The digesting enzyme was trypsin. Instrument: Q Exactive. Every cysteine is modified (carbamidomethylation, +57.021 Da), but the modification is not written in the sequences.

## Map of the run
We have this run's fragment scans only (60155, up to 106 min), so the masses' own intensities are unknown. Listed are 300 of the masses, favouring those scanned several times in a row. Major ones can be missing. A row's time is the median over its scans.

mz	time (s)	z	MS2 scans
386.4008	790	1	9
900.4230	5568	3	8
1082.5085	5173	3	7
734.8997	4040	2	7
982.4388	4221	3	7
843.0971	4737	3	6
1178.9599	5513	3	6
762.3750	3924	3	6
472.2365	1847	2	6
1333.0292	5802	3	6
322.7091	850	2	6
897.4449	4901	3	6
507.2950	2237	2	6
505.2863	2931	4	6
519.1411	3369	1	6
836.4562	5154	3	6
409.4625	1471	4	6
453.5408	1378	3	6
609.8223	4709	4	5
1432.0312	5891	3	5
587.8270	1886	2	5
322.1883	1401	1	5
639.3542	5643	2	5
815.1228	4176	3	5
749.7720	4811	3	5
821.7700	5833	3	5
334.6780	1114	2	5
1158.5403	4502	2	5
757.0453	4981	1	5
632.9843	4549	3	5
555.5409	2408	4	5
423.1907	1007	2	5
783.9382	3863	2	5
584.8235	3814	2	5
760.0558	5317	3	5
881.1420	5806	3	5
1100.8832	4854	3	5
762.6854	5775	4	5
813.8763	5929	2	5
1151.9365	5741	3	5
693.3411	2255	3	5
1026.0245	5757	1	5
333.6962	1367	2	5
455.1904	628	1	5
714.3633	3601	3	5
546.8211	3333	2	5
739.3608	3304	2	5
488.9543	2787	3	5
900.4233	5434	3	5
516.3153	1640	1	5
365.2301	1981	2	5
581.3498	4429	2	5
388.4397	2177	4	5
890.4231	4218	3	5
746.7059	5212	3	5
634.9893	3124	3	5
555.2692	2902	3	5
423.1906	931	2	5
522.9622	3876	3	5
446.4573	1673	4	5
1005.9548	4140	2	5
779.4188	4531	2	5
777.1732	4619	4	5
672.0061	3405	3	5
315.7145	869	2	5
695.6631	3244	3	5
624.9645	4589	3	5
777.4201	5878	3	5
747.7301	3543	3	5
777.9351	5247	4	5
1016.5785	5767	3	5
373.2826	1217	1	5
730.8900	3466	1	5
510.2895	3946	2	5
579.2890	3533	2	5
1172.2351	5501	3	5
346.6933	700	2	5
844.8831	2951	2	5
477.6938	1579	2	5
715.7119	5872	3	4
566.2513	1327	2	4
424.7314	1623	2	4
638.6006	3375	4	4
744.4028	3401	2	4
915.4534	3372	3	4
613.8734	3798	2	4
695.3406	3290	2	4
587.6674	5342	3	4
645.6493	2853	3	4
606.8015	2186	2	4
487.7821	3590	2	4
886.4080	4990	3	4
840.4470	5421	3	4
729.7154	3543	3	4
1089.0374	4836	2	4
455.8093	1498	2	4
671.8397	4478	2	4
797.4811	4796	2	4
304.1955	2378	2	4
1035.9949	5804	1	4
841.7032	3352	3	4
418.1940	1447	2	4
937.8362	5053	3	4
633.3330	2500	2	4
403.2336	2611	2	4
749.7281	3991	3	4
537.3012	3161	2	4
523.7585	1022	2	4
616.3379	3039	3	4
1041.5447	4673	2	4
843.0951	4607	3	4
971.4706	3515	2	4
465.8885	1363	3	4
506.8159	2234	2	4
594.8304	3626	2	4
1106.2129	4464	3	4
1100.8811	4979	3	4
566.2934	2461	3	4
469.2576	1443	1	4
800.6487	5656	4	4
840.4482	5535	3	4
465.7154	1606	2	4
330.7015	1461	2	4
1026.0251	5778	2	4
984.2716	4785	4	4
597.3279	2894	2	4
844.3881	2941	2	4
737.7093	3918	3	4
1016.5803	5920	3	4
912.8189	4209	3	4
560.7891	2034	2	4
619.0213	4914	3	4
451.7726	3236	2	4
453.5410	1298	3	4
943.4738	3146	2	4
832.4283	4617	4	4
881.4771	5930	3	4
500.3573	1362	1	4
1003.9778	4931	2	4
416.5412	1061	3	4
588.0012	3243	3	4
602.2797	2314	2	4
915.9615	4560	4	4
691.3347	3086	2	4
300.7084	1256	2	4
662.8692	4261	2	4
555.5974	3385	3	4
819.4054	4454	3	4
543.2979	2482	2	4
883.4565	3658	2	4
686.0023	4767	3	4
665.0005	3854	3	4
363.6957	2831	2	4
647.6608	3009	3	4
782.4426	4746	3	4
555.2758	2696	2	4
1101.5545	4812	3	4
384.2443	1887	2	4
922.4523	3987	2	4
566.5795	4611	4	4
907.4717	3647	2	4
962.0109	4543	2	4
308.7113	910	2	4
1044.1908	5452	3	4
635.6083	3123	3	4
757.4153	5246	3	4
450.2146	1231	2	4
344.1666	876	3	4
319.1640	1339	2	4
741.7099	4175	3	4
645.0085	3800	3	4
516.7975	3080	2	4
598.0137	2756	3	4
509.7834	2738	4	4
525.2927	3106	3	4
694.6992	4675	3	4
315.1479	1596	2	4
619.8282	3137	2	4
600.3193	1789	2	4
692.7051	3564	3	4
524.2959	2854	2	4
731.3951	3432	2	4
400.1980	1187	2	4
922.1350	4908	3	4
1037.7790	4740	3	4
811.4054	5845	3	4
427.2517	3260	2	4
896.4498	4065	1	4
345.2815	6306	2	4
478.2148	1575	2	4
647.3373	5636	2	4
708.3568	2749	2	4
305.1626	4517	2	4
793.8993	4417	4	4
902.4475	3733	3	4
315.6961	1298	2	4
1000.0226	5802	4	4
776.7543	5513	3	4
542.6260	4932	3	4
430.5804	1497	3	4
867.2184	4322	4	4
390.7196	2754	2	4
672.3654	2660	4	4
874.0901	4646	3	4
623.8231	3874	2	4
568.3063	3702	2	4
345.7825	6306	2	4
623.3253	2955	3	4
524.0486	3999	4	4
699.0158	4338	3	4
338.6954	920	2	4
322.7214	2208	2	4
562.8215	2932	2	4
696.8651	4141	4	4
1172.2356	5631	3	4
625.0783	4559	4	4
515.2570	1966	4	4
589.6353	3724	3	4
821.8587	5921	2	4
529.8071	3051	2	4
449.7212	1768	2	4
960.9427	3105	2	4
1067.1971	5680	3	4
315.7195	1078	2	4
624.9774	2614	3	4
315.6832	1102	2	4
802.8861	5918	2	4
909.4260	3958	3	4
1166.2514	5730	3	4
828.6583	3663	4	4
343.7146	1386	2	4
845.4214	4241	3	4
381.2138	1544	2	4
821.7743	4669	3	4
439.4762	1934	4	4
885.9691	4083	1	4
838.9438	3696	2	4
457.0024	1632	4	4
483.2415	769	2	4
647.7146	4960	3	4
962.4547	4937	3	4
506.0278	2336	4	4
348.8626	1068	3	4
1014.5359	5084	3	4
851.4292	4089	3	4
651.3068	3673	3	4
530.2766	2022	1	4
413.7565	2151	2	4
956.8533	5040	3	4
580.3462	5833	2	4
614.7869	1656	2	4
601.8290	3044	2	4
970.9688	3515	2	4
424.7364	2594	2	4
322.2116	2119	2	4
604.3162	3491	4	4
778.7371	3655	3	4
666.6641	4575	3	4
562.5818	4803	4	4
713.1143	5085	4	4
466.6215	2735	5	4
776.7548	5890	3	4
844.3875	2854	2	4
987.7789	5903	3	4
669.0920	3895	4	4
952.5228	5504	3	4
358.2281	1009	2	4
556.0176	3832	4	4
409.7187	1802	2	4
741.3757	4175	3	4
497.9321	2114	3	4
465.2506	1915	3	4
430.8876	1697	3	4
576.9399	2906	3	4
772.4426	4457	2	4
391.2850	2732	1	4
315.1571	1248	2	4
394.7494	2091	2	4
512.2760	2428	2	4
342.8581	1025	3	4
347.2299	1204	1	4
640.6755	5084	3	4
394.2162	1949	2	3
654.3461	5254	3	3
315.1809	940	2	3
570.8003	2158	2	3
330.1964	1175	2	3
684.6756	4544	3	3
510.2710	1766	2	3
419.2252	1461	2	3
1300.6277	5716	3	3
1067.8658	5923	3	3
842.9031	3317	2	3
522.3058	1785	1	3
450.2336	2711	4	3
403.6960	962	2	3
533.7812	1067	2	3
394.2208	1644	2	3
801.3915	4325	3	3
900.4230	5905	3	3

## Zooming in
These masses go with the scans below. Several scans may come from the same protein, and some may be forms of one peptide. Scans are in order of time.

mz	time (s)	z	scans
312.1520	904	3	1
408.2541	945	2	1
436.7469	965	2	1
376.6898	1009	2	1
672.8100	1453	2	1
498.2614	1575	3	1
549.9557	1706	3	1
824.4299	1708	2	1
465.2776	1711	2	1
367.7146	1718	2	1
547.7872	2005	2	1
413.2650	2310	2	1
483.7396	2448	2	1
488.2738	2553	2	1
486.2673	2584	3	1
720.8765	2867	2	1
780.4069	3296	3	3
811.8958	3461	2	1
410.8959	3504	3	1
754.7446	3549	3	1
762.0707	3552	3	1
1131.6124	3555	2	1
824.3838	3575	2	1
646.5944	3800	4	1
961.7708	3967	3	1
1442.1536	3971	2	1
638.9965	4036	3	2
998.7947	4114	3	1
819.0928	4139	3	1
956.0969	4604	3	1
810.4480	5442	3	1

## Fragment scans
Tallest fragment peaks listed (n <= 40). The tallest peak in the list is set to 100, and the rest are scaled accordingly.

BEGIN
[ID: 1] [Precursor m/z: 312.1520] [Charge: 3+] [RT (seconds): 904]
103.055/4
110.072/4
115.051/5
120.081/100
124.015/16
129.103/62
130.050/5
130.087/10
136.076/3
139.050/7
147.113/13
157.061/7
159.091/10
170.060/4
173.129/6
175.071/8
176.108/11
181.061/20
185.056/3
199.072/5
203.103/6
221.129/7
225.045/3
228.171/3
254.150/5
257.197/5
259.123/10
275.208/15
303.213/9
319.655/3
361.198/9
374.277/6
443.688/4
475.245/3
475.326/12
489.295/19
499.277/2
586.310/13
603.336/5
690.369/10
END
Shortlist: {"EDSNWRK": 0.99}
Protein: Transketolase (tkt, A0A0B7GWP7, Treponema phagedenis)
Peak annotations: 129.103 -> y1-H2O, 130.087 -> y1-NH3, 147.113 -> y1, 159.091 -> imm W, 303.213 -> y2, 489.295 -> y3, 586.310 -> y4-NH3, 603.336 -> y4, 690.369 -> y5

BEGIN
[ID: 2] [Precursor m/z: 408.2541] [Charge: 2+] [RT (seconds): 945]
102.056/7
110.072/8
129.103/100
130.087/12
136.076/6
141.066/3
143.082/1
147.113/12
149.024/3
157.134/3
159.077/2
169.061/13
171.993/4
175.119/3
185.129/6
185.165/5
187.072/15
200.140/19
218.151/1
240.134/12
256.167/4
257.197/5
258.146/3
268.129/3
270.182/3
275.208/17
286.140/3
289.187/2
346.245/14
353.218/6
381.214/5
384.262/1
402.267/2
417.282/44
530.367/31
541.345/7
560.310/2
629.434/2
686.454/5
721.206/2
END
Shortlist: {"EGVLAAKK": 0.99}
Protein: Transketolase (tkt, A0A0B7GWP7, Treponema phagedenis)
Peak annotations: 102.056 -> a1, 129.103 -> y1-H2O, 130.087 -> y1-NH3, 143.082 -> int AA, 147.113 -> y1, 157.134 -> int LA-CO, 159.077 -> a2, 169.061 -> b2-H2O, 185.129 -> int LA, 187.072 -> b2, 200.140 -> int AK, 256.167 -> int LAA, 257.197 -> y2-H2O, 258.146 -> a3, 268.129 -> b3-H2O, 270.182 -> int GVL, 275.208 -> y2, 286.140 -> b3, 346.245 -> y3, 381.214 -> b4-H2O, 384.262 -> int LAAK, 417.282 -> y4, 530.367 -> y5, 629.434 -> y6, 686.454 -> y7

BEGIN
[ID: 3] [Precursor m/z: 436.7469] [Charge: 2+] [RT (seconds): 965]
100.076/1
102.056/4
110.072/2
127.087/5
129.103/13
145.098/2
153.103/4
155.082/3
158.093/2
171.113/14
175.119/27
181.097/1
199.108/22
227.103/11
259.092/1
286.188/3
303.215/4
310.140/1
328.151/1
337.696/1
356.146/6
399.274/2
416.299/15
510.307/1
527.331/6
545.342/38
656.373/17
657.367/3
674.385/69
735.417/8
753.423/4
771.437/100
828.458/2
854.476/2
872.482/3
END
Shortlist: {"TPEELKR": 0.99}
Protein: Transketolase (tkt, A0A0B7GWP7, Treponema phagedenis)
Peak annotations: 102.056 -> imm E, 158.093 -> y1-NH3, 171.113 -> a2, 175.119 -> y1, 181.097 -> b2-H2O, 199.108 -> b2, 227.103 -> int PE, 259.092 -> int EE, 286.188 -> y2-NH3, 303.215 -> y2, 310.140 -> b3-H2O, 328.151 -> b3, 337.696 -> y5^2, 356.146 -> int PEE, 399.274 -> y3-NH3, 416.299 -> y3, 527.331 -> y4-H2O, 545.342 -> y4, 656.373 -> y5-H2O, 674.385 -> y5, 753.423 -> y6-H2O, 771.437 -> y6, 872.482 -> precursor

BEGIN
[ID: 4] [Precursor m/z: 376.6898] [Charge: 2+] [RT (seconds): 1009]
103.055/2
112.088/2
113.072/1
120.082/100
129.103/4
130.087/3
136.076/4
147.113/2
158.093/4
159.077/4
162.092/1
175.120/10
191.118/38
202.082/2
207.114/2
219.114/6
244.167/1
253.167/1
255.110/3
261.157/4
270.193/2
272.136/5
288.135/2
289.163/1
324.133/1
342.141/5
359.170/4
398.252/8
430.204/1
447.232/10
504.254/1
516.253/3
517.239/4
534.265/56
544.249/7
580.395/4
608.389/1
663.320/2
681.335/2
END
Shortlist: {"AFSASNR": 0.99}
Protein: Transketolase (tkt, A0A0B7GWP7, Treponema phagedenis)
Peak annotations: 112.088 -> imm R-NH3, 120.082 -> imm F, 158.093 -> y1-NH3, 159.077 -> int SA, 175.120 -> y1, 191.118 -> a2, 202.082 -> int SN, 219.114 -> b2, 272.136 -> y2-NH3, 288.135 -> b3-H2O, 289.163 -> y2, 359.170 -> b4-H2O, 430.204 -> y4-NH3, 447.232 -> y4, 516.253 -> y5-H2O, 517.239 -> y5-NH3, 534.265 -> y5, 663.320 -> y6-H2O, 681.335 -> y6

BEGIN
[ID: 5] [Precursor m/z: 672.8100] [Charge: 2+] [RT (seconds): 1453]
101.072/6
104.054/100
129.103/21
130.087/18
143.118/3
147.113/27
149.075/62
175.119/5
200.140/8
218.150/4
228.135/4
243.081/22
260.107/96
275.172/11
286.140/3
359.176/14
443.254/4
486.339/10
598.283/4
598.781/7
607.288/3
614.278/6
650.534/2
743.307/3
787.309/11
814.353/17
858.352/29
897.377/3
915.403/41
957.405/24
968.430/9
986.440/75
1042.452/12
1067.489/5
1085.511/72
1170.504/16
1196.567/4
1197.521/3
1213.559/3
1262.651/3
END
Shortlist: none found

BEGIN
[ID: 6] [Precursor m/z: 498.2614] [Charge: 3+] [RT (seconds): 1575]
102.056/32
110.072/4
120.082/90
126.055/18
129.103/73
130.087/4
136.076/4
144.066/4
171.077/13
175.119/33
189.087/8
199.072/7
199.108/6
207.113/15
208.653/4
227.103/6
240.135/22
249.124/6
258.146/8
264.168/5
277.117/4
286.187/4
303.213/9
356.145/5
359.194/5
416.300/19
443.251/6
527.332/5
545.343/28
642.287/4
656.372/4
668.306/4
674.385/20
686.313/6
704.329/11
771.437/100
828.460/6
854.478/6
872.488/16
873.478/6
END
Against scan 3, the neutral mass is about 620.28 Da heavier. Recurring here: that scan's y1, y2, y3, y4, y5 and y6.
Shortlist: {"ESFEKTPEELKR": 0.99}
Protein: Transketolase (tkt, A0A0B7GWP7, Treponema phagedenis)
Peak annotations: 102.056 -> a1, 120.082 -> imm F, 175.119 -> y1, 189.087 -> a2, 199.072 -> b2-H2O, 199.108 -> int TP, 208.653 -> y3^2, 227.103 -> int PE, 240.135 -> int EK-H2O, 249.124 -> int FE-CO, 258.146 -> int EK, 264.168 -> y4-H2O^2, 277.117 -> int FE, 286.187 -> y2-NH3, 303.213 -> y2, 356.145 -> int PEE, 359.194 -> int EKT, 416.300 -> y3, 527.332 -> y4-H2O, 545.343 -> y4, 656.372 -> y5-H2O, 674.385 -> y5, 704.329 -> b6-H2O, 771.437 -> y6, 854.478 -> y7-H2O, 872.488 -> y7

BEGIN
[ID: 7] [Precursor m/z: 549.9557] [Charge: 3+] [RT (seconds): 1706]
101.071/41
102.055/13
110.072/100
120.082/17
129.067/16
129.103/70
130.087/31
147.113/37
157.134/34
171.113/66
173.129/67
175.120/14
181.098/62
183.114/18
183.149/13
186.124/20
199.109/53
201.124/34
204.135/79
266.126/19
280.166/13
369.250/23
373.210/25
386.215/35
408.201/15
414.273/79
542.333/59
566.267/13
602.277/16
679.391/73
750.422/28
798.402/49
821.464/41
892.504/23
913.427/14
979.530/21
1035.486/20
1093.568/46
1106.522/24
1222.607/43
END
Shortlist: {"GAPTVENSAAAHGAPLGK": 0.99}
Protein: Transketolase (tkt, A0A0B7GWP7, Treponema phagedenis)
Peak annotations: 101.071 -> a2, 102.055 -> imm E, 110.072 -> imm H, 129.067 -> b2, 129.103 -> y1-H2O, 130.087 -> y1-NH3, 147.113 -> y1, 171.113 -> int LG, 173.129 -> int TV-CO, 181.098 -> int PT-H2O, 183.114 -> int TV-H2O, 186.124 -> y2-H2O, 199.109 -> int PT, 201.124 -> int TV, 204.135 -> y2, 266.126 -> int AHG, 414.273 -> y4, 542.333 -> y6, 679.391 -> y7, 750.422 -> y8, 821.464 -> y9, 892.504 -> y10, 979.530 -> y11, 1093.568 -> y12, 1106.522 -> b12, 1222.607 -> y13
Likely also present: IADPVDNPEK, 2+, precursor 549.28. Ions: 373.210 -> y3, 602.277 -> y5, 798.402 -> y7, 913.427 -> y8

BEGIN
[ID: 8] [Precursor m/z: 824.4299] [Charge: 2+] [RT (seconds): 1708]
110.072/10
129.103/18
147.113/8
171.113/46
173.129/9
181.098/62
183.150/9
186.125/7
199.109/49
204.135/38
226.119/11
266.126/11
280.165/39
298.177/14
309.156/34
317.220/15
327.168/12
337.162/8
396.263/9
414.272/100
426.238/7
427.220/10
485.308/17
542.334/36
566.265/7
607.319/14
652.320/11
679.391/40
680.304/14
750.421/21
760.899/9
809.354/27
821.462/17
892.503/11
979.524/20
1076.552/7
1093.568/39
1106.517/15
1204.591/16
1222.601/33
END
Same neutral mass as scan 7, at another charge and at about the same time. The peaks in common include scan 7's y6, y7, y8, y9, y10, y11, y12 and y13.
Shortlist: {"GAPTVENSAAAHGAPLGK": 0.99}
Protein: Transketolase (tkt, A0A0B7GWP7, Treponema phagedenis)
Peak annotations: 110.072 -> imm H, 129.103 -> y1-H2O, 147.113 -> y1, 171.113 -> int LG, 181.098 -> int PT-H2O, 186.125 -> y2-H2O, 199.109 -> int PT, 204.135 -> y2, 226.119 -> b3, 266.126 -> int AHG, 280.165 -> int PTV-H2O, 298.177 -> int PTV, 309.156 -> b4-H2O, 317.220 -> y3, 327.168 -> b4, 337.162 -> int AAHG, 396.263 -> y4-H2O, 414.272 -> y4, 426.238 -> b5, 427.220 -> int PTVE, 485.308 -> y5, 542.334 -> y6, 679.391 -> y7, 750.421 -> y8, 821.462 -> y9, 892.503 -> y10, 979.524 -> y11, 1076.552 -> y12-NH3, 1093.568 -> y12, 1106.517 -> b12, 1204.591 -> y13-H2O, 1222.601 -> y13

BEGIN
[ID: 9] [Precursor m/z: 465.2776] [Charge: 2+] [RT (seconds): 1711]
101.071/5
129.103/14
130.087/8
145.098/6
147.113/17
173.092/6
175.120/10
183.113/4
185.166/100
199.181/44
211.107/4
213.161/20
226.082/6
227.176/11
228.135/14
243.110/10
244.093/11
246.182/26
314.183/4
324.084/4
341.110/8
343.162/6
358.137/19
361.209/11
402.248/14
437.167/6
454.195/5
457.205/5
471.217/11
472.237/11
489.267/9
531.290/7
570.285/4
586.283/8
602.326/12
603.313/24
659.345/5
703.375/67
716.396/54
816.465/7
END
Shortlist: {"IITAEAGVR": 0.95}
Protein: Transketolase (tkt, A0A0B7GWP7, Treponema phagedenis)
Peak annotations: 175.120 -> y1, 199.181 -> a2, 227.176 -> b2, 228.135 -> int AGV, 314.183 -> y3-NH3, 402.248 -> y4, 531.290 -> y5, 602.326 -> y6, 703.375 -> y7, 816.465 -> y8
Likely also present: VILNQDVK, 2+, precursor 464.78. Ions: 147.113 -> y1, 213.161 -> b2, 246.182 -> y2, 361.209 -> y3, 489.267 -> y4, 603.313 -> y5, 716.396 -> y6

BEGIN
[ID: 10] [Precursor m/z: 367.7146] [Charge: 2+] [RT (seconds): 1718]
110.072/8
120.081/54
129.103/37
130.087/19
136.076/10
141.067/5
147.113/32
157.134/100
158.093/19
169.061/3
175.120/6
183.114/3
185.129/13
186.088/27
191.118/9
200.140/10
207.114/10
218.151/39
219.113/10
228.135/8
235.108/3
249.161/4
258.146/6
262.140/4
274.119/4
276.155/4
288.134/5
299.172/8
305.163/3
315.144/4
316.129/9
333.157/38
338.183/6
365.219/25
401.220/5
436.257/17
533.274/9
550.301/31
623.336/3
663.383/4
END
Shortlist: {"ALNAFAK": 0.99}
Protein: Transketolase (tkt, A0A0B7GWP7, Treponema phagedenis)
Peak annotations: 120.081 -> imm F, 129.103 -> y1-H2O, 130.087 -> y1-NH3, 147.113 -> y1, 157.134 -> a2, 158.093 -> int NA-CO, 185.129 -> b2, 186.088 -> int NA, 191.118 -> int AF-CO, 200.140 -> y2-H2O, 218.151 -> y2, 219.113 -> int AF, 228.135 -> int LN, 299.172 -> b3, 333.157 -> int NAF, 365.219 -> y3, 436.257 -> y4, 533.274 -> y5-NH3, 550.301 -> y5, 663.383 -> y6

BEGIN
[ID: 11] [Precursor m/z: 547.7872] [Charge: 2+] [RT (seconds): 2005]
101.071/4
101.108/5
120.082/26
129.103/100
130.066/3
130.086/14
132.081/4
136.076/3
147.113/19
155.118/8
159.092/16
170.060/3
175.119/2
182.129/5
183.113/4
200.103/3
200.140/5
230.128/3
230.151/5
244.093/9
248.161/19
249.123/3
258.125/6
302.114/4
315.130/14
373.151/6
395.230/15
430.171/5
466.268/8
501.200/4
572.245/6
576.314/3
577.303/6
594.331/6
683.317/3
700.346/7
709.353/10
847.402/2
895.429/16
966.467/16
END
Shortlist: {"KAWDQAFTK": 0.99}
Protein: Transketolase (tkt, A0A0B7GWP7, Treponema phagedenis)
Peak annotations: 101.071 -> imm Q, 101.108 -> a1, 120.082 -> imm F, 129.103 -> y1-H2O, 130.086 -> y1-NH3, 147.113 -> y1, 159.092 -> imm W, 182.129 -> b2-H2O, 183.113 -> b2-NH3, 200.103 -> int QA, 200.140 -> b2, 230.128 -> int AW-CO, 230.151 -> y2-H2O, 244.093 -> int DQ, 248.161 -> y2, 249.123 -> int FT, 258.125 -> int AW, 302.114 -> int WD, 315.130 -> int DQA, 373.151 -> int AWD, 395.230 -> y3, 430.171 -> int WDQ, 466.268 -> y4, 576.314 -> y5-H2O, 577.303 -> y5-NH3, 594.331 -> y5, 683.317 -> b6-NH3, 700.346 -> b6, 709.353 -> y6, 847.402 -> b7, 895.429 -> y7, 966.467 -> y8

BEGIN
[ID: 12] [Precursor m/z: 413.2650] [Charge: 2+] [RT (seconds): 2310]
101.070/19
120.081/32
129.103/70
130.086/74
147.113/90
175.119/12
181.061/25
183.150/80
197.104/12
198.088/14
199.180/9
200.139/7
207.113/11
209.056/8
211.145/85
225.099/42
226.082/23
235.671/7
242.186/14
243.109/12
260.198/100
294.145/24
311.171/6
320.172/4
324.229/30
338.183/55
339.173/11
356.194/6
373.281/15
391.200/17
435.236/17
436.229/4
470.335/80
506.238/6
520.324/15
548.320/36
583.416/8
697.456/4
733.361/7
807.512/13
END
Shortlist: {"QNLPILK": 0.99}
Protein: Transketolase (tkt, A0A0B7GWP7, Treponema phagedenis)
Peak annotations: 101.070 -> a1, 129.103 -> y1-H2O, 130.086 -> y1-NH3, 147.113 -> y1, 183.150 -> int LP-CO, 211.145 -> int LP, 225.099 -> b2-H2O, 226.082 -> b2-NH3, 235.671 -> y4^2, 242.186 -> y2-H2O, 243.109 -> b2, 260.198 -> y2, 324.229 -> int LPI, 338.183 -> b3-H2O, 356.194 -> b3, 373.281 -> y3, 435.236 -> b4-H2O, 470.335 -> y4, 548.320 -> b5-H2O, 583.416 -> y5, 697.456 -> y6

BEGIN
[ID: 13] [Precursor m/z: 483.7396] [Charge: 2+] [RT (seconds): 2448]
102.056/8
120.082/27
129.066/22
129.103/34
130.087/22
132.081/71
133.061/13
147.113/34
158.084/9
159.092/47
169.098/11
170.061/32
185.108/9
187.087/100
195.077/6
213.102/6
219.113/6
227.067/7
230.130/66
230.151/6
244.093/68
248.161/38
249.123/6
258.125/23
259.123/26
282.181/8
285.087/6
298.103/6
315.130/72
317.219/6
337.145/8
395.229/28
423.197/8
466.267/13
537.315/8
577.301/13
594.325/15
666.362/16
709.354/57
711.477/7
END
Relative to scan 11, this peptide measures about 128.10 Da lighter. The peaks in common include that scan's y1, y2, y3, y4, y5 and y6.
Shortlist: {"AWDQAFTK": 0.99}
Protein: Transketolase (tkt, A0A0B7GWP7, Treponema phagedenis)
Peak annotations: 120.082 -> imm F, 129.103 -> y1-H2O, 130.087 -> y1-NH3, 147.113 -> y1, 159.092 -> imm W, 219.113 -> int AF, 230.130 -> a2, 230.151 -> y2-H2O, 244.093 -> int DQ, 248.161 -> y2, 249.123 -> int FT, 258.125 -> b2, 315.130 -> int DQA, 395.229 -> y3, 466.267 -> y4, 577.301 -> y5-NH3, 594.325 -> y5, 709.354 -> y6

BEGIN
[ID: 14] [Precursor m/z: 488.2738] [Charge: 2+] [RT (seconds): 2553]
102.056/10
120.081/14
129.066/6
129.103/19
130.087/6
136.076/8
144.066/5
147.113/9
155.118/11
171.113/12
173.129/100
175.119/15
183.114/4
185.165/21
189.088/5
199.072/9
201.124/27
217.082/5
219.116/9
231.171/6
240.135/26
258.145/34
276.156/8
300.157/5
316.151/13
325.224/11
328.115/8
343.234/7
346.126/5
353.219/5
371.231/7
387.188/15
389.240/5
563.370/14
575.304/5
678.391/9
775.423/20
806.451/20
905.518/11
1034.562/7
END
Shortlist: {"SLSIDAIEK": 0.98}
Protein: Transketolase (tkt, A0A0B7GWP7, Treponema phagedenis)
Peak annotations: 102.056 -> imm E, 129.103 -> y1-H2O, 130.087 -> y1-NH3, 147.113 -> y1, 173.129 -> a2, 183.114 -> b2-H2O, 201.124 -> b2, 258.145 -> y2-H2O, 276.156 -> y2, 300.157 -> int IDA, 316.151 -> int SID, 371.231 -> y3-H2O, 387.188 -> int SIDA, 389.240 -> y3, 575.304 -> y5, 775.423 -> y7
Likely also present: IVDTEVQDKIFR, 3+, precursor 488.27. Ions: 175.119 -> y1, 563.370 -> y4, 678.391 -> y5, 806.451 -> y6, 905.518 -> y7, 1034.562 -> y8

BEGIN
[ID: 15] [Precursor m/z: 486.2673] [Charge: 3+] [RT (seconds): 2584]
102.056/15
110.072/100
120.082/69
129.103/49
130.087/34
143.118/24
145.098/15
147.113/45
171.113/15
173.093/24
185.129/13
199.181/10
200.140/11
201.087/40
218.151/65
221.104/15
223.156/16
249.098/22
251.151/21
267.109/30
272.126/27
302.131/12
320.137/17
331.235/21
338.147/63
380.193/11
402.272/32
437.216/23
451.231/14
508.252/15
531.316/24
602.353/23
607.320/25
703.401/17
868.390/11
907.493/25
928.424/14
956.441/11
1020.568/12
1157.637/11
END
Shortlist: {"VAEHLGFTAEALAK": 0.99}
Protein: Transketolase (tkt, A0A0B7GWP7, Treponema phagedenis)
Peak annotations: 102.056 -> imm E, 110.072 -> imm H, 120.082 -> imm F, 129.103 -> y1-H2O, 130.087 -> y1-NH3, 143.118 -> a2, 145.098 -> int TA-CO, 147.113 -> y1, 171.113 -> b2, 173.093 -> int TA, 185.129 -> int AL, 200.140 -> y2-H2O, 201.087 -> int AE, 218.151 -> y2, 223.156 -> int HL-CO, 249.098 -> int EH-H2O, 251.151 -> int HL, 267.109 -> int EH, 272.126 -> int AEA, 320.137 -> int AEH-H2O, 331.235 -> y3, 338.147 -> int AEH, 380.193 -> int EHL, 402.272 -> y4, 437.216 -> b4, 451.231 -> int AEHL, 531.316 -> y5, 602.353 -> y6, 607.320 -> b6, 703.401 -> y7, 907.493 -> y9, 1020.568 -> y10, 1157.637 -> y11

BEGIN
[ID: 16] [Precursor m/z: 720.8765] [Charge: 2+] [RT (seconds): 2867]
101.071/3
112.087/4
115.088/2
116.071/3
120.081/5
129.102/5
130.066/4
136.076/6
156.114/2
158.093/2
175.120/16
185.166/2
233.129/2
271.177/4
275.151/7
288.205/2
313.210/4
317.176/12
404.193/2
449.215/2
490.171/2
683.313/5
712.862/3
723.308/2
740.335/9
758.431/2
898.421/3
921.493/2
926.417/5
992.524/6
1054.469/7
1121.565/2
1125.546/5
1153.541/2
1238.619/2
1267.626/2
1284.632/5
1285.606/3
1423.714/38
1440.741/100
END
Shortlist: {"RYEAYGWQVLR": 0.99}
Protein: Transketolase (tkt, A0A0B7GWP7, Treponema phagedenis)
Peak annotations: 101.071 -> imm Q, 112.087 -> imm R-NH3, 136.076 -> imm Y, 158.093 -> y1-NH3, 175.120 -> y1, 271.177 -> y2-NH3, 288.205 -> y2, 449.215 -> b3, 683.313 -> b5, 723.308 -> b6-NH3, 740.335 -> b6, 758.431 -> y6, 898.421 -> a7, 921.493 -> y7, 926.417 -> b7, 992.524 -> y8, 1054.469 -> b8, 1121.565 -> y9, 1125.546 -> a9, 1153.541 -> b9, 1267.626 -> y10-NH3, 1284.632 -> y10, 1440.741 -> precursor

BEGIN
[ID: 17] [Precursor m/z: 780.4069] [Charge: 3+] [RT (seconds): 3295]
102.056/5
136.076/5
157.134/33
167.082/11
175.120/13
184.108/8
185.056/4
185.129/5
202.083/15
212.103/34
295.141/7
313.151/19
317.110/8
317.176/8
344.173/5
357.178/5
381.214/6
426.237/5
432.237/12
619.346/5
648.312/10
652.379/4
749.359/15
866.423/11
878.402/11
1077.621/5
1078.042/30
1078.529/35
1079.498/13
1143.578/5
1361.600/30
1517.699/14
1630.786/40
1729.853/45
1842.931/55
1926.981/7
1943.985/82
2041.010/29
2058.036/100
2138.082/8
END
Shortlist: {"AIPNTLVLRPADAEETSEAWR": 0.99}
Protein: Transketolase (tkt, A0A0B7GWP7, Treponema phagedenis)
Peak annotations: 102.056 -> imm E, 157.134 -> a2, 175.120 -> y1, 184.108 -> int PN-CO, 185.129 -> b2, 212.103 -> int PN, 295.141 -> int PNT-H2O, 313.151 -> int PNT, 344.173 -> y2-NH3, 426.237 -> int IPNT, 432.237 -> y3, 648.312 -> y5, 749.359 -> y6, 878.402 -> y7, 1078.042 -> y19^2, 1361.600 -> y12, 1517.699 -> y13, 1630.786 -> y14, 1729.853 -> y15, 1842.931 -> y16, 1943.985 -> y17, 2041.010 -> y18-NH3, 2058.036 -> y18

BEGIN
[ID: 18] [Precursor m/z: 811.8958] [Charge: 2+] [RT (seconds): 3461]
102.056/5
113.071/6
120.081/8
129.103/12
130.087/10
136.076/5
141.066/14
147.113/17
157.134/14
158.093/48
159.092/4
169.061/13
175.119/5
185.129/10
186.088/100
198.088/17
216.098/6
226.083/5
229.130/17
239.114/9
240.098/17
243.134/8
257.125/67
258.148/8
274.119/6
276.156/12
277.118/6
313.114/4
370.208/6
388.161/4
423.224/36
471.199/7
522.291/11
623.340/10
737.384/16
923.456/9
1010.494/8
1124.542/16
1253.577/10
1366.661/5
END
Shortlist: {"NAALENSWNTVFEK": 0.99}
Protein: Transketolase (tkt, A0A0B7GWP7, Treponema phagedenis)
Peak annotations: 102.056 -> imm E, 120.081 -> imm F, 129.103 -> y1-H2O, 130.087 -> y1-NH3, 147.113 -> y1, 157.134 -> int AL-CO, 158.093 -> a2, 159.092 -> imm W, 169.061 -> b2-NH3, 185.129 -> int AL, 186.088 -> b2, 198.088 -> int NT-H2O, 216.098 -> int NT, 229.130 -> a3, 239.114 -> b3-H2O, 240.098 -> b3-NH3, 243.134 -> int LE, 257.125 -> b3, 258.148 -> y2-H2O, 274.119 -> int SW, 276.156 -> y2, 277.118 -> int FE, 370.208 -> b4, 388.161 -> int NSW, 423.224 -> y3, 522.291 -> y4, 623.340 -> y5, 737.384 -> y6, 923.456 -> y7, 1010.494 -> y8, 1124.542 -> y9, 1253.577 -> y10, 1366.661 -> y11

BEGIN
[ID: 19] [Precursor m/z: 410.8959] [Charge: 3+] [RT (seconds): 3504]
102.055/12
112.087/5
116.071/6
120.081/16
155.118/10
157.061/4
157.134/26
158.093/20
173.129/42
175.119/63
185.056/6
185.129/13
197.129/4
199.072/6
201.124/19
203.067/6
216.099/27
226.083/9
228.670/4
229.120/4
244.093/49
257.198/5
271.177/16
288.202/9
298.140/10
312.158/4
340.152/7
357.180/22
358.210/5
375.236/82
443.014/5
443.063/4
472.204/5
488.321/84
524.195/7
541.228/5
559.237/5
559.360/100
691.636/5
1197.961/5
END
Shortlist: {"NELDSIALSIR": 0.99}
Protein: Transketolase (tkt, A0A0B7GWP7, Treponema phagedenis)
Peak annotations: 102.055 -> imm E, 112.087 -> imm R-NH3, 157.134 -> int IA-CO, 158.093 -> y1-NH3, 173.129 -> int SI-CO, 175.119 -> y1, 185.056 -> int DS-H2O, 185.129 -> int IA, 201.124 -> int SI, 203.067 -> int DS, 216.099 -> a2, 226.083 -> b2-H2O, 229.120 -> int LD, 244.093 -> b2, 271.177 -> y2-NH3, 288.202 -> y2, 340.152 -> b3-NH3, 357.180 -> b3, 358.210 -> y3-NH3, 375.236 -> y3, 472.204 -> b4, 488.321 -> y4, 541.228 -> b5-H2O, 559.237 -> b5, 559.360 -> y5

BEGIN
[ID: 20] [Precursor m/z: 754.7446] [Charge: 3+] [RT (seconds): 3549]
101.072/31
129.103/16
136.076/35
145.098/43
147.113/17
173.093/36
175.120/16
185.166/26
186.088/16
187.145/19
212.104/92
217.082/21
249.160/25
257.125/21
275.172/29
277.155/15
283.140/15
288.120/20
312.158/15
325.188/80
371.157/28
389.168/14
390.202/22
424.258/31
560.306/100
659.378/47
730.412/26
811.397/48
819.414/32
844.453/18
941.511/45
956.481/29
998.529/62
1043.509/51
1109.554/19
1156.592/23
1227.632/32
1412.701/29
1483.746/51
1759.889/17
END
Shortlist: {"VLPNLVGGSADLQGPNAVGIDGAK": 0.90}
Protein: Transketolase (tkt, A0A0B7GWP7, Treponema phagedenis)
Peak annotations: 101.072 -> imm Q, 129.103 -> y1-H2O, 147.113 -> y1, 185.166 -> a2, 275.172 -> y3, 283.140 -> int QGP, 325.188 -> int LPN, 390.202 -> y4, 424.258 -> b4, 560.306 -> y6, 659.378 -> y7, 730.412 -> y8, 844.453 -> y9, 941.511 -> y10, 998.529 -> y11, 1109.554 -> y12-NH3
Likely also present: TADTIYIAGQALSHCVANTVR, 3+, precursor 754.39. Ions: 173.093 -> b2, 175.120 -> y1, 288.120 -> b3, 389.168 -> b4, 819.414 -> y7, 956.481 -> y8, 1043.509 -> y9, 1156.592 -> y10, 1227.632 -> y11, 1483.746 -> y14, 1759.889 -> y16

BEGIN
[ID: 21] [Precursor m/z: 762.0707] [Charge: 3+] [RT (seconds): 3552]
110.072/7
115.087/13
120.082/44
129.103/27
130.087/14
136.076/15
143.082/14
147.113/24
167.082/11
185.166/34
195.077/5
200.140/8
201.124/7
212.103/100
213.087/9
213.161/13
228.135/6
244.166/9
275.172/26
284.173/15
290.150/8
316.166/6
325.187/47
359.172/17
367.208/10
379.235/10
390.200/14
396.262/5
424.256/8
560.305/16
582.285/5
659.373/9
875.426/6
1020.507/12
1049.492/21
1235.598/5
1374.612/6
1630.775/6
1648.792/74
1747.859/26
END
Shortlist: unidentified

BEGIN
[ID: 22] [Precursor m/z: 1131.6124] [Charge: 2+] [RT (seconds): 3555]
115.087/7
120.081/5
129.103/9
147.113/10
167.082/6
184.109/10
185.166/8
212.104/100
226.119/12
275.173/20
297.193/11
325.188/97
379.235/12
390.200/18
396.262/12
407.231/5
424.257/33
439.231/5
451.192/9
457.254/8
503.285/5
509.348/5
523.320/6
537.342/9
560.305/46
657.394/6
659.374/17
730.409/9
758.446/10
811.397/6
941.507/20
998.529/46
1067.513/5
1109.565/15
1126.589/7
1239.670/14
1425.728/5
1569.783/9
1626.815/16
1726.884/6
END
Same neutral mass as scan 20, at another charge and at about the same time. The peaks in common include scan 20's y1, y3, y4, y6, y7, y8, y10 and y11.
Shortlist: {"VLPNLVGGSADLQGPNAVGIDGAK": 0.99}
Protein: Transketolase (tkt, A0A0B7GWP7, Treponema phagedenis)
Peak annotations: 129.103 -> y1-H2O, 147.113 -> y1, 184.109 -> int PN-CO, 185.166 -> a2, 212.104 -> int PN, 275.173 -> y3, 325.188 -> int LPN, 390.200 -> y4, 396.262 -> a4, 407.231 -> b4-NH3, 424.257 -> b4, 439.231 -> int PNAVG, 503.285 -> y5, 509.348 -> a5, 537.342 -> b5, 560.305 -> y6, 659.374 -> y7, 730.409 -> y8, 941.507 -> y10, 998.529 -> y11, 1109.565 -> y12-NH3, 1126.589 -> y12, 1239.670 -> y13, 1425.728 -> y15, 1569.783 -> y17, 1626.815 -> y18

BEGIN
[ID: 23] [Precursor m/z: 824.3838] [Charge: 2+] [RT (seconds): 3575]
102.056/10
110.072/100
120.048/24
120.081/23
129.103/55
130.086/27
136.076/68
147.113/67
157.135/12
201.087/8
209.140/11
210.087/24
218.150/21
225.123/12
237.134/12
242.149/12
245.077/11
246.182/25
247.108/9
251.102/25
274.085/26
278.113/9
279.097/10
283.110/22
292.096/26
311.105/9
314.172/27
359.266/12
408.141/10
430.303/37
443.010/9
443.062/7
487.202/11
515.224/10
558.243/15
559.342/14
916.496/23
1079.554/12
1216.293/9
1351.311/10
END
Shortlist: {"GSM[Oxidation]YNYDEIEALVK": 0.99}
Protein: Transketolase (tkt, A0A0B7GWP7, Treponema phagedenis)
Peak annotations: 102.056 -> imm E, 129.103 -> y1-H2O, 130.086 -> y1-NH3, 136.076 -> imm Y, 147.113 -> y1, 246.182 -> y2, 274.085 -> b3-H2O, 292.096 -> b3, 314.172 -> int IEA, 359.266 -> y3, 408.141 -> int YDE, 430.303 -> y4, 487.202 -> int DEIE, 559.342 -> y5, 916.496 -> y8, 1079.554 -> y9

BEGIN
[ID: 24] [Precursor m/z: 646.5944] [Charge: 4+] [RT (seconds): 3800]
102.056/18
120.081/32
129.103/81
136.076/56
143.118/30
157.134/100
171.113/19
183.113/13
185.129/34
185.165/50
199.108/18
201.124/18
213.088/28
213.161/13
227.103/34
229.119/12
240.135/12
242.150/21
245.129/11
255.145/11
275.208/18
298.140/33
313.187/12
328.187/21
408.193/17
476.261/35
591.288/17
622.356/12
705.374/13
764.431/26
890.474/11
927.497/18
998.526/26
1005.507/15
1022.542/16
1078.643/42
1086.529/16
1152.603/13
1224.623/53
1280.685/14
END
Shortlist: {"ALGLDPSKPFYVAPEAYAAFAEKK": 0.90}
Protein: Transketolase (tkt, A0A0B7GWP7, Treponema phagedenis)
Peak annotations: 102.056 -> imm E, 120.081 -> imm F, 129.103 -> y1-H2O, 136.076 -> imm Y, 157.134 -> a2, 185.129 -> b2, 242.150 -> b3, 275.208 -> y2, 298.140 -> int APE, 313.187 -> int PSK, 408.193 -> int PFY, 622.356 -> y5, 705.374 -> y19^3, 764.431 -> y7, 927.497 -> y8, 998.526 -> y9, 1224.623 -> y11

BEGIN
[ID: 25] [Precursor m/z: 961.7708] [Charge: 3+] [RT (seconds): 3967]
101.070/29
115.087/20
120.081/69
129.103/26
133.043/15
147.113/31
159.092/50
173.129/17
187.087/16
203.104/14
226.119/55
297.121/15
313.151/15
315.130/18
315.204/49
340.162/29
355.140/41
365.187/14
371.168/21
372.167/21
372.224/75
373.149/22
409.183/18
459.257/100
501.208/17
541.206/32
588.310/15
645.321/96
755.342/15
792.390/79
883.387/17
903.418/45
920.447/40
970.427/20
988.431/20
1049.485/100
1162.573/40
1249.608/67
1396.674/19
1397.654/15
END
Shortlist: {"QGWEGLTESPQNCFSIEQFGESGPAK": 0.99}
Protein: Transketolase (tkt, A0A0B7GWP7, Treponema phagedenis)
Peak annotations: 101.070 -> a1, 120.081 -> imm F, 129.103 -> y1-H2O, 133.043 -> imm C(cam), 147.113 -> y1, 159.092 -> imm W, 226.119 -> int PQ, 313.151 -> int SPQ, 315.204 -> y3, 340.162 -> int PQN, 355.140 -> b3-NH3, 372.167 -> b3, 372.224 -> y4, 373.149 -> int GWE, 459.257 -> y5, 501.208 -> b4, 541.206 -> b5-NH3, 645.321 -> y7, 755.342 -> b7-NH3, 792.390 -> y8, 883.387 -> b8-H2O, 903.418 -> y9-NH3, 920.447 -> y9, 970.427 -> b9-H2O, 988.431 -> b9, 1049.485 -> y10, 1162.573 -> y11, 1249.608 -> y12, 1396.674 -> y13

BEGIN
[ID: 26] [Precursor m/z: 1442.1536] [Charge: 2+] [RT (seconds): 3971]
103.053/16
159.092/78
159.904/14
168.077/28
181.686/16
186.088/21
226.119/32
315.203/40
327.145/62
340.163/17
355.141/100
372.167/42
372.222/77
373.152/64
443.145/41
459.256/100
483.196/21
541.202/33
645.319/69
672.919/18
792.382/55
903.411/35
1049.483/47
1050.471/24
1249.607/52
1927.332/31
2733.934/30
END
The same neutral mass as scan 25, in a different charge state and at about the same time. Shared peaks include scan 25's b3, y3, y4, y5, y7, y8, y10 and y12.
Shortlist: {"QGWEGLTESPQNCFSIEQFGESGPAK": 0.90}
Protein: Transketolase (tkt, A0A0B7GWP7, Treponema phagedenis)
Peak annotations: 159.092 -> imm W, 168.077 -> b2-H2O, 186.088 -> b2, 226.119 -> int PQ, 315.203 -> y3, 340.163 -> int PQN, 355.141 -> b3-NH3, 372.167 -> b3, 372.222 -> y4, 373.152 -> int GWE, 459.256 -> y5, 483.196 -> b4-H2O, 541.202 -> b5-NH3, 645.319 -> y7, 792.382 -> y8, 903.411 -> y9-NH3, 1049.483 -> y10, 1249.607 -> y12

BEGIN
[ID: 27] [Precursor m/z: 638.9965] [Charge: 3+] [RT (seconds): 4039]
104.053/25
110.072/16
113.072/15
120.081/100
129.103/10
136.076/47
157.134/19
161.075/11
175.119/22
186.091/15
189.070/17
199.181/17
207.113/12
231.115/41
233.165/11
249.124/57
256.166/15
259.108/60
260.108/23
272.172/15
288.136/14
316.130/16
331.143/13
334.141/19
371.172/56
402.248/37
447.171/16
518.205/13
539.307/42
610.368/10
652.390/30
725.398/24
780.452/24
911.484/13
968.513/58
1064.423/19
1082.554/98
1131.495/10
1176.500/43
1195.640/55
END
Shortlist: {"EFGMAAIINGMQLHGGLR": 0.99}
Protein: Transketolase (tkt, A0A0B7GWP7, Treponema phagedenis)
Peak annotations: 104.053 -> imm M, 110.072 -> imm H, 120.081 -> imm F, 161.075 -> int GM-CO, 175.119 -> y1, 189.070 -> int GM, 249.124 -> a2, 256.166 -> int AAI, 259.108 -> b2-H2O, 260.108 -> int MQ, 316.130 -> b3-H2O, 331.143 -> int GMAA, 334.141 -> b3, 402.248 -> y4, 447.171 -> b4-H2O, 518.205 -> b5-H2O, 539.307 -> y5, 652.390 -> y6, 780.452 -> y7, 911.484 -> y8, 968.513 -> y9, 1082.554 -> y10, 1195.640 -> y11

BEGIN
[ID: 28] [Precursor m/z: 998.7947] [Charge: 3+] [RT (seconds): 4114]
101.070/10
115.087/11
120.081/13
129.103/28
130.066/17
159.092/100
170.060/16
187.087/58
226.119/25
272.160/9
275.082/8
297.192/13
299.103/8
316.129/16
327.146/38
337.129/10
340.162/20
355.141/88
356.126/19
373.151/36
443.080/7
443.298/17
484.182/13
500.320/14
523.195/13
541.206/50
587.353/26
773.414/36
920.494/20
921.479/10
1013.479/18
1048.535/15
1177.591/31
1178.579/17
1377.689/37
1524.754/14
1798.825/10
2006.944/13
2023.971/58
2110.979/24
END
Shortlist: {"[Gln->pyro-Glu]-QGWEGLTESPQNCFSIEQFGESGPAKK": 0.99}
Protein: Transketolase (tkt, A0A0B7GWP7, Treponema phagedenis)
Peak annotations: 101.070 -> imm Q, 120.081 -> imm F, 129.103 -> y1-H2O, 159.092 -> imm W, 226.119 -> int PQ, 272.160 -> int GLT, 275.082 -> int NC, 297.192 -> int PAK, 316.129 -> int WE, 327.146 -> a3, 337.129 -> b3-H2O, 340.162 -> int PQN, 355.141 -> b3, 373.151 -> int GWE, 443.298 -> y4, 484.182 -> b4, 500.320 -> y5, 523.195 -> b5-H2O, 541.206 -> b5, 587.353 -> y6, 773.414 -> y8, 920.494 -> y9, 1048.535 -> y10, 1177.591 -> y11, 1377.689 -> y13, 1524.754 -> y14, 1798.825 -> y16, 2006.944 -> y18-NH3, 2023.971 -> y18, 2110.979 -> y19

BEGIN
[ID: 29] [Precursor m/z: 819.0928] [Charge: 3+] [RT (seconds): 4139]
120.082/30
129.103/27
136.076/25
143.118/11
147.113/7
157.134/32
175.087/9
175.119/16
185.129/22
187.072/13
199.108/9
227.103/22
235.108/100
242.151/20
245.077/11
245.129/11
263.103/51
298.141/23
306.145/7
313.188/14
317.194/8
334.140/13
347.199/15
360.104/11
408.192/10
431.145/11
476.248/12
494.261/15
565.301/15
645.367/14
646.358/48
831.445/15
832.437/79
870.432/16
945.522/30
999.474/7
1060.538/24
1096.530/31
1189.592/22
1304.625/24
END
Relative to scan 24, the neutral mass is about 128.09 Da lighter. Shared peaks include that scan's b2 and b3. Moved by the same mass: that scan's y2 to 147.113 (y1 here), y5 to 494.261 (y4 here), y9 to 870.432 (y8 here), y11 to 1096.530 (y10 here).
Shortlist: {"ALGLDPSKPFYVAPEAYAAFAEK": 0.90}
Protein: Transketolase (tkt, A0A0B7GWP7, Treponema phagedenis)
Peak annotations: 120.082 -> imm F, 129.103 -> y1-H2O, 136.076 -> imm Y, 147.113 -> y1, 157.134 -> a2, 185.129 -> b2, 242.151 -> b3, 298.141 -> int APE, 306.145 -> int AYA, 313.188 -> int PSK, 347.199 -> y3, 408.192 -> int PFY, 476.248 -> y4-H2O, 494.261 -> y4, 565.301 -> y5, 870.432 -> y8, 999.474 -> y9, 1096.530 -> y10

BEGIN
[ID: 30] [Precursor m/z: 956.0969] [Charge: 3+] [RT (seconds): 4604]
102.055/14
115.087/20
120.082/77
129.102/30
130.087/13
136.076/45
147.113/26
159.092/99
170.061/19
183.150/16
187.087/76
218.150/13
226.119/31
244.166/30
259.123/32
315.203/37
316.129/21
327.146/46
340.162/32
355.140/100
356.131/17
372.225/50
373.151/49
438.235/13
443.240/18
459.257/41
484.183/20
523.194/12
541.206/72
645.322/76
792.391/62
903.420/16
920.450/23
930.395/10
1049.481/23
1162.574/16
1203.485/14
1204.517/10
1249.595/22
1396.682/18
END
Relative to scan 25, the neutral mass is about 17.02 Da lighter. Shared peaks include scan 25's y3, y4, y5, y7, y8, y9, y11 and y13. Shifted by that mass: that scan's b3 to 355.140, b4 to 484.183.
Shortlist: {"[Gln->pyro-Glu]-QGWEGLTESPQNCFSIEQFGESGPAK": 0.99}
Protein: Transketolase (tkt, A0A0B7GWP7, Treponema phagedenis)
Peak annotations: 102.055 -> imm E, 120.082 -> imm F, 129.102 -> y1-H2O, 130.087 -> y1-NH3, 147.113 -> y1, 159.092 -> imm W, 218.150 -> y2, 226.119 -> int PQ, 315.203 -> y3, 316.129 -> int WE, 327.146 -> a3, 340.162 -> int PQN, 355.140 -> b3, 372.225 -> y4, 373.151 -> int GWE, 459.257 -> y5, 484.183 -> b4, 523.194 -> b5-H2O, 541.206 -> b5, 645.322 -> y7, 792.391 -> y8, 903.420 -> y9-NH3, 920.450 -> y9, 1162.574 -> y11, 1396.682 -> y13

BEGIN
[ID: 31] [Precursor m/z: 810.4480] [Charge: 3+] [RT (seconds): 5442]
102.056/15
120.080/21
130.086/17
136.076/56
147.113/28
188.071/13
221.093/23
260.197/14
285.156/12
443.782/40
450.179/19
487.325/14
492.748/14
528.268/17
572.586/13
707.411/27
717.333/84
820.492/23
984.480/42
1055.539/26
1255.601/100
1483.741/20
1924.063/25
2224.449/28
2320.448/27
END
Shortlist: {"AN[Ammonia-loss]SGHPGLPLGAAELAAVLYGNILK": 0.35}
Protein: Transketolase (tkt, A0A0B7GWP7, Treponema phagedenis), if the peptide is right
Peak annotations: 102.056 -> imm E, 130.086 -> y1-NH3, 136.076 -> imm Y, 147.113 -> y1, 221.093 -> int YG, 260.197 -> y2, 285.156 -> int GNI, 450.179 -> b5, 487.325 -> y4, 492.748 -> b11^2, 528.268 -> b12^2, 707.411 -> y6, 717.333 -> b8, 820.492 -> y7, 984.480 -> b11, 1055.539 -> b12, 1255.601 -> b14

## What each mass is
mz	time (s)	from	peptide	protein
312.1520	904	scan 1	EDSNWRK	tkt
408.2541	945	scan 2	EGVLAAKK	tkt
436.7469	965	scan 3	TPEELKR	tkt
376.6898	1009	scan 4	AFSASNR	tkt
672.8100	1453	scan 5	unknown	-
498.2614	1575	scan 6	ESFEKTPEELKR	tkt
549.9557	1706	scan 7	GAPTVENSAAAHGAPLGK	tkt
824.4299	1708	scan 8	GAPTVENSAAAHGAPLGK	tkt
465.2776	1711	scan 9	IITAEAGVR	tkt
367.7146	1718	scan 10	ALNAFAK	tkt
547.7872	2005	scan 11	KAWDQAFTK	tkt
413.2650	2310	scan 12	QNLPILK	tkt
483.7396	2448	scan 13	AWDQAFTK	tkt
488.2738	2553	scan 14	SLSIDAIEK	tkt
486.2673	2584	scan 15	VAEHLGFTAEALAK	tkt
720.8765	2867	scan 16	RYEAYGWQVLR	tkt
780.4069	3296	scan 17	AIPNTLVLRPADAEETSEAWR	tkt
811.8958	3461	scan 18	NAALENSWNTVFEK	tkt
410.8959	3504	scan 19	NELDSIALSIR	tkt
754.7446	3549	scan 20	VLPNLVGGSADLQGPNAVGIDGAK	tkt
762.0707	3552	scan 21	unknown	-
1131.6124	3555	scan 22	VLPNLVGGSADLQGPNAVGIDGAK	tkt
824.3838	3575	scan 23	GSM[Oxidation]YNYDEIEALVK	tkt
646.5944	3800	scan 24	ALGLDPSKPFYVAPEAYAAFAEKK	tkt
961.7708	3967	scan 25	QGWEGLTESPQNCFSIEQFGESGPAK	tkt
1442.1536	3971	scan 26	QGWEGLTESPQNCFSIEQFGESGPAK	tkt
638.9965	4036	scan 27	EFGMAAIINGMQLHGGLR	tkt
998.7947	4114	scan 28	[Gln->pyro-Glu]-QGWEGLTESPQNCFSIEQFGESGPAKK	tkt
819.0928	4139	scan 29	ALGLDPSKPFYVAPEAYAAFAEK	tkt
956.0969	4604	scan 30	[Gln->pyro-Glu]-QGWEGLTESPQNCFSIEQFGESGPAK	tkt
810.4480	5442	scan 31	AN[Ammonia-loss]SGHPGLPLGAAELAAVLYGNILK (only a guess)	tkt, if the peptide is right

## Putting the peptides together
- Scans 1, 2, 3, 4, 6, 7, 8, 9, 10, 11, 12, 13, 14, 15, 16, 17, 18, 19, 20, 22, 23, 24, 25, 26, 27, 28, 29 and 30: 24 peptides of Transketolase (tkt, A0A0B7GWP7, Treponema phagedenis). These scans cover residues 4-23, 206-230, 250-299, 302-315, 325-333, 364-401, 412-429, 485-505, 522-528, 530-536, 586-597 and 605-654 of its 656 residues. Scan 31 may belong here too.